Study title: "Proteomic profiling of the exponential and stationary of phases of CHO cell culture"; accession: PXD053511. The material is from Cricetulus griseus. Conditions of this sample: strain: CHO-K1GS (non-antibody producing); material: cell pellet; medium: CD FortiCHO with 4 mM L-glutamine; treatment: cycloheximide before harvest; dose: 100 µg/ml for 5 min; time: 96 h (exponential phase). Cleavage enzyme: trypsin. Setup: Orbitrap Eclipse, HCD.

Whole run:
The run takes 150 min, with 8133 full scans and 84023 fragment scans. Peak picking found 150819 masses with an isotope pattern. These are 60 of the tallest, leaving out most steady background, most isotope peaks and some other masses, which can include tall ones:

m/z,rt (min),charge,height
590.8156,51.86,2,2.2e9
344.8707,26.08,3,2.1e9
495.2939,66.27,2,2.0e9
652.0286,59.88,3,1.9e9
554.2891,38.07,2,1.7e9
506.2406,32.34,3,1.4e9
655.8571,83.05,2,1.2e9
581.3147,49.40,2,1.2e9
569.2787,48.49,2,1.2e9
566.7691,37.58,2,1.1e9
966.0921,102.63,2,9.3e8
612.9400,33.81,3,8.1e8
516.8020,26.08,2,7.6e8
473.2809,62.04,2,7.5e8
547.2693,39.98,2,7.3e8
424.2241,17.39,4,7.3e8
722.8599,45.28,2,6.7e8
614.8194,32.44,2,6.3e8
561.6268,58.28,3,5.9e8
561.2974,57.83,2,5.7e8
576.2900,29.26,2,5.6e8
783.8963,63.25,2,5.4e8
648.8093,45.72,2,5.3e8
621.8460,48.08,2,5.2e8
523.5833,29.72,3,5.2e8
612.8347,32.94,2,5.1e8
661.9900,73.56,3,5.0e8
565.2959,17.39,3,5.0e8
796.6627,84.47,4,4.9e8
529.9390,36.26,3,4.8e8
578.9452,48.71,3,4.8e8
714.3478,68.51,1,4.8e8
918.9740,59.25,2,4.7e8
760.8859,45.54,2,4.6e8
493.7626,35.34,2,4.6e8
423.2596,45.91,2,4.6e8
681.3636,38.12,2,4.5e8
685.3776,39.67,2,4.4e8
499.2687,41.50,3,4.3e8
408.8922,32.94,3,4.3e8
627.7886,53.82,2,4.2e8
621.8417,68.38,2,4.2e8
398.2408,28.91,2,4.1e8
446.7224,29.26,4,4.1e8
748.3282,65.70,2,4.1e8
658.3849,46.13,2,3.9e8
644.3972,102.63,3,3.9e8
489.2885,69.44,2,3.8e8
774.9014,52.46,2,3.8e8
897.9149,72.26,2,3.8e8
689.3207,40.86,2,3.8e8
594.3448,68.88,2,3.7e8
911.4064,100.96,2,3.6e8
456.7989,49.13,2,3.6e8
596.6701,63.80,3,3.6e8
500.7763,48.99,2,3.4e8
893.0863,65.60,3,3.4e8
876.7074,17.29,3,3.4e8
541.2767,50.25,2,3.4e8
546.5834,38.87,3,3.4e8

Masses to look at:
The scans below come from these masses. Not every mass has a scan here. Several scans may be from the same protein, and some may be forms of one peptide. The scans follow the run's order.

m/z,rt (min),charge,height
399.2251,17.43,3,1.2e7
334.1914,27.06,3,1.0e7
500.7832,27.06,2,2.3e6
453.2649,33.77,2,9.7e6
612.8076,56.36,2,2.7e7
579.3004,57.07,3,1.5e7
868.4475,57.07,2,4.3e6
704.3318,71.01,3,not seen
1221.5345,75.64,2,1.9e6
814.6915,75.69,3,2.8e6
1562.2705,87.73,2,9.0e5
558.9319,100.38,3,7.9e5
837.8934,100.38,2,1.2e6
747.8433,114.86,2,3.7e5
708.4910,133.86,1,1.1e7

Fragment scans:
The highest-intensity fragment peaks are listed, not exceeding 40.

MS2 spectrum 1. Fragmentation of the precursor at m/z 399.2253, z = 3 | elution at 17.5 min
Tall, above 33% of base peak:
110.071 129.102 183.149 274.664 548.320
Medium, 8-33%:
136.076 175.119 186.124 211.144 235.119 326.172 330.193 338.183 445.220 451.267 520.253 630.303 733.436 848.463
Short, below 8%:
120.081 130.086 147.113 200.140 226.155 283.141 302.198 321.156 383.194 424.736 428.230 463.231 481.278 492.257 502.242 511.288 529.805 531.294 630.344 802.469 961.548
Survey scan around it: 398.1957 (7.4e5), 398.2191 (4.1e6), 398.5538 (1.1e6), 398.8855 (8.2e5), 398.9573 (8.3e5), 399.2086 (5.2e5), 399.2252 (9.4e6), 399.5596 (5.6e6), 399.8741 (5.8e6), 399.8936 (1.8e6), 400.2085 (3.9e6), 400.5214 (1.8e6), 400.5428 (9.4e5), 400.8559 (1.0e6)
Interpretation: HPIDGKPLYR
ID confidence: near certain
Assignments:
175.12,y_1
338.18,y_2
451.27,y_3
548.32,y_4
274.66,y_4 2+
733.44,y_6
848.46,y_7
424.74,y_7 2+
961.55,y_8
481.28,y_8 2+
529.81,y_9 2+
235.12,b_2
463.23,b_4
520.25,b_5
321.16,y_2-NH3
531.29,y_4-NH3
330.19,b_3-H2O
445.22,b_4-H2O
502.24,b_5-H2O
492.26,a_5
183.15,int(PI-CO)
186.12,int(GK)
211.14,int(PI)
226.16,int(KP)
326.17,int(PID)
383.19,int(PIDG)
511.29,int(PIDGK)
110.07,immonium H
136.08,immonium Y

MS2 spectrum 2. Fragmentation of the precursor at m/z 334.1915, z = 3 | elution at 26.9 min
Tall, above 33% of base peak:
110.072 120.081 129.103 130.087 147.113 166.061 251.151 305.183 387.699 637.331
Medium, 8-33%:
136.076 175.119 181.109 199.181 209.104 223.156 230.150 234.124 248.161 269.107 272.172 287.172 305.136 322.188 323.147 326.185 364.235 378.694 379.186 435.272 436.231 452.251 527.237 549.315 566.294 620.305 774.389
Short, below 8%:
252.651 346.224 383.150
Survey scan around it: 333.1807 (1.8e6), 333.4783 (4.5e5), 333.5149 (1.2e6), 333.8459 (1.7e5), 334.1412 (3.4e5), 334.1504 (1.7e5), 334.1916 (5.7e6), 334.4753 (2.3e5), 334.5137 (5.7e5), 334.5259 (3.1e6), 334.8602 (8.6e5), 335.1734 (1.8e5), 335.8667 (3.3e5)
Interpretation: LIHANFGTK
ID confidence: near certain
Assignments:
147.11,y_1
248.16,y_2
305.18,y_3
452.25,y_4
566.29,y_5
637.33,y_6
774.39,y_7
387.70,y_7 2+
364.24,b_3
435.27,b_4
549.32,b_5
129.10,y_1-H2O
130.09,y_1-NH3
230.15,y_2-H2O
287.17,y_3-H2O
620.31,y_6-NH3
378.69,y_7-H2O 2+
379.19,y_7-NH3 2+
346.22,b_3-H2O
199.18,a_2
181.11,int(HA-CO)
209.10,int(HA)
223.16,int(IH-CO)
251.15,int(IH)
322.19,int(IHA)
323.15,int(HAN)
436.23,int(IHAN)
110.07,immonium H
120.08,immonium F

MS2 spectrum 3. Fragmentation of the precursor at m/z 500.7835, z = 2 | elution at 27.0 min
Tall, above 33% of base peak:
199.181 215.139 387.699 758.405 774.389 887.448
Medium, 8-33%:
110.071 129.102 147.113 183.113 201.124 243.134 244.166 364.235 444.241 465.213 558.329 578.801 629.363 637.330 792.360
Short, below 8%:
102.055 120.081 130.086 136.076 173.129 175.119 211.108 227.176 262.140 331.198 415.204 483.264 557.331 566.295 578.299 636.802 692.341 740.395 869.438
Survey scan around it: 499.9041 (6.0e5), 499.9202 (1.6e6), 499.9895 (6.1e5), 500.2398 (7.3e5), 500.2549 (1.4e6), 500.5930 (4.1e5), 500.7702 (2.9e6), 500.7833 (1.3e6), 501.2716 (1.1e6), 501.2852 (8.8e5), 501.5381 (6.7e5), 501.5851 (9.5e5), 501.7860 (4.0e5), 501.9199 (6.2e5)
The same neutral mass as scan 2, in a different charge state and at about the same time. Shared peaks include that scan's b_3, y_1, y_5, y_6, y_7 and y_7 2+.
Interpretation: LIHANFGTK
ID confidence: near certain
Assignments:
147.11,y_1
566.30,y_5
637.33,y_6
774.39,y_7
387.70,y_7 2+
444.24,y_8 2+
227.18,b_2
364.24,b_3
129.10,y_1-H2O
130.09,y_1-NH3
199.18,a_2
110.07,immonium H
120.08,immonium F
Probably co-isolated: IEEALNSPK/2 at m/z 500.77, with b_2 243.13, y_2 244.17, y_3 331.20, y_5 558.33, y_6 629.36, y_7 758.41, y_8 887.45

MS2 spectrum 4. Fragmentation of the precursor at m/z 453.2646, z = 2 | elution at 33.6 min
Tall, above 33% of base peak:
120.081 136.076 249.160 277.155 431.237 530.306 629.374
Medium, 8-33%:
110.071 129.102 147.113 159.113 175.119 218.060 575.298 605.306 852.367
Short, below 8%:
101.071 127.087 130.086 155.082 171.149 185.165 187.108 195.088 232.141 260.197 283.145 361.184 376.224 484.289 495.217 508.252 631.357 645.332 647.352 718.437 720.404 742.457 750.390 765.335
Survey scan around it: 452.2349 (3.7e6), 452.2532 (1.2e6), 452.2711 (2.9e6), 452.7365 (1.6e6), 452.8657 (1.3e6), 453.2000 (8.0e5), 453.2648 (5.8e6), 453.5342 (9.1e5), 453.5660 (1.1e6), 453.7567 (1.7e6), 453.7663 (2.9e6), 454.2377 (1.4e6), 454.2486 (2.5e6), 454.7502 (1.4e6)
Interpretation: YIVVGAQR
ID confidence: near certain
Assignments:
175.12,y_1
431.24,y_4
530.31,y_5
629.37,y_6
742.46,y_7
277.16,b_2
376.22,b_3
249.16,a_2
101.07,immonium Q
136.08,immonium Y
Probably co-isolated: FYGHSC[Carbamidomethyl]PFEGR/3 at m/z 452.87, with y_2 232.14, y_3 361.18, y_4 508.25, y_5 605.31, y_6 765.34, y_7 852.37

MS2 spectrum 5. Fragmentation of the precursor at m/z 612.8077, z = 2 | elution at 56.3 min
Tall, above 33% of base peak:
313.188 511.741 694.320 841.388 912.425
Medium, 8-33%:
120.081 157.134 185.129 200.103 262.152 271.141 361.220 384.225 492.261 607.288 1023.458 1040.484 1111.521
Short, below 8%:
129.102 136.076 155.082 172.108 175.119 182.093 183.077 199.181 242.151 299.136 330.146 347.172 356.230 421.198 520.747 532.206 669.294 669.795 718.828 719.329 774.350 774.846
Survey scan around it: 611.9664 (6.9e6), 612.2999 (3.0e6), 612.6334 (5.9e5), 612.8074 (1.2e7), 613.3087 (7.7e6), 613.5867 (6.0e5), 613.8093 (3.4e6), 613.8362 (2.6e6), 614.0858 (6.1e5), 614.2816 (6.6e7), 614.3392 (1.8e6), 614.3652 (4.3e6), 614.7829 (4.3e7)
Interpretation: LAQAFSDMVSR
ID confidence: near certain
Assignments:
175.12,y_1
262.15,y_2
361.22,y_3
492.26,y_4
607.29,y_5
694.32,y_6
841.39,y_7
421.20,y_7 2+
912.43,y_8
1040.48,y_9
520.75,y_9 2+
1111.52,y_10
185.13,b_2
313.19,b_3
384.23,b_4
1023.46,y_9-NH3
511.74,y_9-H2O 2+
157.13,a_2
356.23,a_4
172.11,int(AQ-CO)
200.10,int(AQ)
271.14,int(AQA)
347.17,int(QAF)
120.08,immonium F

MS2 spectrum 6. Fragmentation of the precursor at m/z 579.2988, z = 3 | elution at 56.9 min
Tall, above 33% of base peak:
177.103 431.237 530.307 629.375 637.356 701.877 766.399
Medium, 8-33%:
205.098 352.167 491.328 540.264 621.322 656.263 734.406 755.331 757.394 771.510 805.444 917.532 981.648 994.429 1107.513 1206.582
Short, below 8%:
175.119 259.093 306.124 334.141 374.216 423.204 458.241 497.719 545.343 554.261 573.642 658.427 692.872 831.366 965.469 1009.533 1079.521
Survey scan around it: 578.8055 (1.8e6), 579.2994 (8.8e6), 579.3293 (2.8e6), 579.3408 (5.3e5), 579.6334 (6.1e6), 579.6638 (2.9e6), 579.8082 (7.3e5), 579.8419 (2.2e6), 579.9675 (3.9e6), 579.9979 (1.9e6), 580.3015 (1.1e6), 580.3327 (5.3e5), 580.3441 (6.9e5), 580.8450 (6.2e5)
Compared with scan 4, the neutral mass is about 830.36 Da heavier. Recurring here: scan 4's y_1, y_4, y_5 and y_6. Shifted by that mass: scan 4's b_2 to 1107.51 (b_9 here), b_3 to 1206.58 (b_10 here).
Interpretation: GFEEPDRYIVVGAQR
ID confidence: near certain
Assignments:
175.12,y_1
374.22,y_3
431.24,y_4
530.31,y_5
629.38,y_6
637.36,y_11 2+
701.88,y_12 2+
766.40,y_13 2+
205.10,b_2
334.14,b_3
831.37,b_7
994.43,b_8
497.72,b_8 2+
1107.51,b_9
554.26,b_9 2+
1206.58,b_10
692.87,y_12-H2O 2+
757.39,y_13-H2O 2+
177.10,a_2
1079.52,a_9
259.09,int(EE)

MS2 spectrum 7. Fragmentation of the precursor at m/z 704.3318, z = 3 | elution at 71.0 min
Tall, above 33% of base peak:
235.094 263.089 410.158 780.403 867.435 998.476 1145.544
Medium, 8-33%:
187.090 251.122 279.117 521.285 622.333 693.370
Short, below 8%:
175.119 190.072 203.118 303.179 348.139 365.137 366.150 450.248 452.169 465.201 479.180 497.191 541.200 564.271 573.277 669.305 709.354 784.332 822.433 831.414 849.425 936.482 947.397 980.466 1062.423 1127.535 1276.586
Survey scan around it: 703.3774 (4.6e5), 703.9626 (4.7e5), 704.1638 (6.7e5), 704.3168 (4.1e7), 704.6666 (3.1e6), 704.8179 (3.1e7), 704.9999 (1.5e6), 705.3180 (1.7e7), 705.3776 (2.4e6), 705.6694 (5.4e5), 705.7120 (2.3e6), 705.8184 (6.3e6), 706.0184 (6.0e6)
Interpretation: LTHDIELNLDYDMYNNK
ID confidence: very likely
Assignments:
669.31,y_5
784.33,y_6
947.40,y_7
1062.42,y_8
709.35,b_6
822.43,b_7
936.48,b_8
465.20,y_7-H2O 2+
Probably co-isolated: MMFMSSATAFQR/2 at m/z 704.32, with y_1 175.12, b_2 263.09, y_2 303.18, b_3 410.16, y_3 450.25, y_4 521.29, b_4 541.20, y_5 622.33, y_6 693.37, y_7 780.40, y_8 867.44, y_9 998.48, y_10 1145.54, y_11 1276.59

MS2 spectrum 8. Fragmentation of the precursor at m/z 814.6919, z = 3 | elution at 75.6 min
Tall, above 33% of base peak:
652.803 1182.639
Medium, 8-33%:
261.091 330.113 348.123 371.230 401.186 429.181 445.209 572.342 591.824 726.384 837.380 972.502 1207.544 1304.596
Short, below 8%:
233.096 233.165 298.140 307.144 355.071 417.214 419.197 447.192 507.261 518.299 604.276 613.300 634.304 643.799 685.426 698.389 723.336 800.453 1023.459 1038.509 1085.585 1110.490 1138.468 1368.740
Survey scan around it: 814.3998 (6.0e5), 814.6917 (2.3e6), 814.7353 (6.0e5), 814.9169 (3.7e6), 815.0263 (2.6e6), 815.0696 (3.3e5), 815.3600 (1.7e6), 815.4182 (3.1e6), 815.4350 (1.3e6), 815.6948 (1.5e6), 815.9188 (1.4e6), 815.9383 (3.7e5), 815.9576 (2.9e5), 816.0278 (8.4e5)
Interpretation: LFQNMETNC[Carbamidomethyl]PPSWNTDSLC[Carbamidomethyl]K
ID confidence: very likely
Assignments:
307.14,y_2
507.26,y_4
723.34,y_6
837.38,y_7
419.20,y_7 2+
1023.46,y_8
1110.49,y_9
1207.54,y_10
604.28,y_10 2+
1304.60,y_11
652.80,y_11 2+
634.30,b_5
1138.47,b_9
643.80,y_11-H2O 2+
233.17,a_2

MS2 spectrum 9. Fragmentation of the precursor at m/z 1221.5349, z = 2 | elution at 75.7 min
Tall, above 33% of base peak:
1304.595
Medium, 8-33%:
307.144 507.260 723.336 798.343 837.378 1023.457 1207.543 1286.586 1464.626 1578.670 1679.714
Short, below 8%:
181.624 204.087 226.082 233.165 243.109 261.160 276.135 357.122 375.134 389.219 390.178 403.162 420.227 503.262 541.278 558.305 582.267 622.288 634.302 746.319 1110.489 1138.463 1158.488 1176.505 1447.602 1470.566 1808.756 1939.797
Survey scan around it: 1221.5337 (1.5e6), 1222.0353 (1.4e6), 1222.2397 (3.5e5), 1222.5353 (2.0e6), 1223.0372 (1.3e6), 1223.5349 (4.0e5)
The same neutral mass as scan 8, at another charge and at about the same time. Recurring here: scan 8's y_2, y_4, y_6, y_7, y_8, y_9, y_10 and y_11.
Interpretation: LFQNMETNC[Carbamidomethyl]PPSWNTDSLC[Carbamidomethyl]K
ID confidence: near certain
Assignments:
307.14,y_2
420.23,y_3
507.26,y_4
622.29,y_5
723.34,y_6
837.38,y_7
1023.46,y_8
1110.49,y_9
1207.54,y_10
1304.60,y_11
1464.63,y_12
1578.67,y_13
1679.71,y_14
1808.76,y_15
1939.80,y_16
261.16,b_2
389.22,b_3
503.26,b_4
634.30,b_5
1138.46,b_9
1286.59,y_11-H2O
1447.60,y_12-NH3
746.32,b_6-NH3
233.17,a_2
243.11,int(QN)
276.14,int(FQ)
357.12,int(NME-H2O)
375.13,int(NME)
390.18,int(FQN)
582.27,int(PPSWN)

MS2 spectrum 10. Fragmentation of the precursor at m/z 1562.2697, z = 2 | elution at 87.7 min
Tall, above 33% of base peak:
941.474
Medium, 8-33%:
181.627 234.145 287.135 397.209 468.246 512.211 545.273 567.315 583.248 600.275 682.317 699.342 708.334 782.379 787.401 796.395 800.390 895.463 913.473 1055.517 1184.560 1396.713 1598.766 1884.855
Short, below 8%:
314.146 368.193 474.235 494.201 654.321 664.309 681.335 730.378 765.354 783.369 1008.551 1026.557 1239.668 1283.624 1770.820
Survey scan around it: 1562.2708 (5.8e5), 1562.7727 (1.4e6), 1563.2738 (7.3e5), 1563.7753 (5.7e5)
Interpretation: GSAAQNAVTIINVNGDSDLVENPGGYVAYSK
ID confidence: near certain
Assignments:
234.15,y_2
397.21,y_3
468.25,y_4
567.32,y_5
730.38,y_6
787.40,y_7
941.47,y_9
1055.52,y_10
1184.56,y_11
1283.62,y_12
1396.71,y_13
1598.77,y_15
1770.82,y_17
1884.86,y_18
287.14,b_4
600.28,b_7
699.34,b_8
800.39,b_9
913.47,b_10
1026.56,b_11
1239.67,b_13
512.21,b_6-NH3
583.25,b_7-NH3
681.34,b_8-H2O
682.32,b_8-NH3
782.38,b_9-H2O
783.37,b_9-NH3
895.46,b_10-H2O
1008.55,b_11-H2O
314.15,int(AQN)
474.24,int(PGGYV)
545.27,int(PGGYVA)

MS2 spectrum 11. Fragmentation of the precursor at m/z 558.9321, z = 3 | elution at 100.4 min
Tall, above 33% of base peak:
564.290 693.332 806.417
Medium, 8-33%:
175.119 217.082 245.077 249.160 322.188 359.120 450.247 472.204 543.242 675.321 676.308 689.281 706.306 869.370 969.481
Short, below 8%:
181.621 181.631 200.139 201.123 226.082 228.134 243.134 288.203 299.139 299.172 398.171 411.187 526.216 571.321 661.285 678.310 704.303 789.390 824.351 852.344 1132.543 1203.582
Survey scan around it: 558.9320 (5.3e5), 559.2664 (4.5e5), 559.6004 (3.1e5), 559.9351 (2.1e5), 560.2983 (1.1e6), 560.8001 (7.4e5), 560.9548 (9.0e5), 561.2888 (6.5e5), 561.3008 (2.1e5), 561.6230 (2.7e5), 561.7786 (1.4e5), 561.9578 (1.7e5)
Interpretation: DENLAYYIENQFR
ID confidence: near certain
Assignments:
175.12,y_1
322.19,y_2
450.25,y_3
564.29,y_4
693.33,y_5
806.42,y_6
969.48,y_7
1132.54,y_8
1203.58,y_9
245.08,b_2
359.12,b_3
472.20,b_4
543.24,b_5
706.31,b_6
869.37,b_7
675.32,y_5-H2O
676.31,y_5-NH3
789.39,y_6-NH3
526.22,b_5-NH3
689.28,b_6-NH3
852.34,b_7-NH3
217.08,a_2
678.31,a_6
200.14,int(NL-CO)
228.13,int(NL)
243.13,int(IE)
299.17,int(NLA)
398.17,int(AYY)

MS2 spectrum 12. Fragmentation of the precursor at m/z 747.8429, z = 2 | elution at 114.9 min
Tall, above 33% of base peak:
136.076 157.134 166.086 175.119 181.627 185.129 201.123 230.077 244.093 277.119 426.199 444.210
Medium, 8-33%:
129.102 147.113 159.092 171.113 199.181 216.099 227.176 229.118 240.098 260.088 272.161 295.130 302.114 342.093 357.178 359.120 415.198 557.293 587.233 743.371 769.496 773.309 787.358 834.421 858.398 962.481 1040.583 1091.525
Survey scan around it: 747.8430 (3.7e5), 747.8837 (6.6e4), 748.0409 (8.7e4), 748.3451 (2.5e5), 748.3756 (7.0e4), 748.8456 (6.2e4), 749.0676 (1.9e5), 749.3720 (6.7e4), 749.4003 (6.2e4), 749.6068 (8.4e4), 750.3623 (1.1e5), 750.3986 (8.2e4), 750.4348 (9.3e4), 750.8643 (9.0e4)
Interpretation: ALSGDIWDIDNEF
ID confidence: near certain
Assignments:
166.09,y_1
295.13,y_2
185.13,b_2
272.16,b_3
444.21,b_5
557.29,b_6
743.37,b_7
858.40,b_8
277.12,y_2-H2O
426.20,b_5-H2O
157.13,a_2
260.09,int(SGD)
359.12,int(DNE)
415.20,int(DIW)
159.09,immonium W

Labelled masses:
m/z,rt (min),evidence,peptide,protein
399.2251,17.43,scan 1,HPIDGKPLYR,TFRC
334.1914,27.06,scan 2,LIHANFGTK,TFRC
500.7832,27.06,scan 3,LIHANFGTK,TFRC
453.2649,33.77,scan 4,YIVVGAQR,TFRC
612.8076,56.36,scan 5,LAQAFSDMVSR,TFRC
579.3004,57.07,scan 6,GFEEPDRYIVVGAQR,TFRC
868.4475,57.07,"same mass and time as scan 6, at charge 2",GFEEPDRYIVVGAQR,TFRC
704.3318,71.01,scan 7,LTHDIELNLDYDMYNNK,TFRC
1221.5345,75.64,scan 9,LFQNMETNC[Carbamidomethyl]PPSWNTDSLC[Carbamidomethyl]K,TFRC
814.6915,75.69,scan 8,LFQNMETNC[Carbamidomethyl]PPSWNTDSLC[Carbamidomethyl]K,TFRC
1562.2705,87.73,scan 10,GSAAQNAVTIINVNGDSDLVENPGGYVAYSK,TFRC
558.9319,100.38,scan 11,DENLAYYIENQFR,TFRC
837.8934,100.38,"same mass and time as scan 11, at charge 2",DENLAYYIENQFR,TFRC
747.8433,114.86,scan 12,ALSGDIWDIDNEF,TFRC
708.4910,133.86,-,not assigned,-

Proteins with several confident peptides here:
- Scans 1, 2, 3, 4, 5, 6, 7, 8, 9, 10, 11 and 12: 10 peptides of Transferrin receptor protein 1 (TFRC, Q07891). These scans cover residues 159-171, 191-221, 229-237, 342-361, 392-406, 426-436, 512-521, 598-614 and 745-757 of its 757 residues.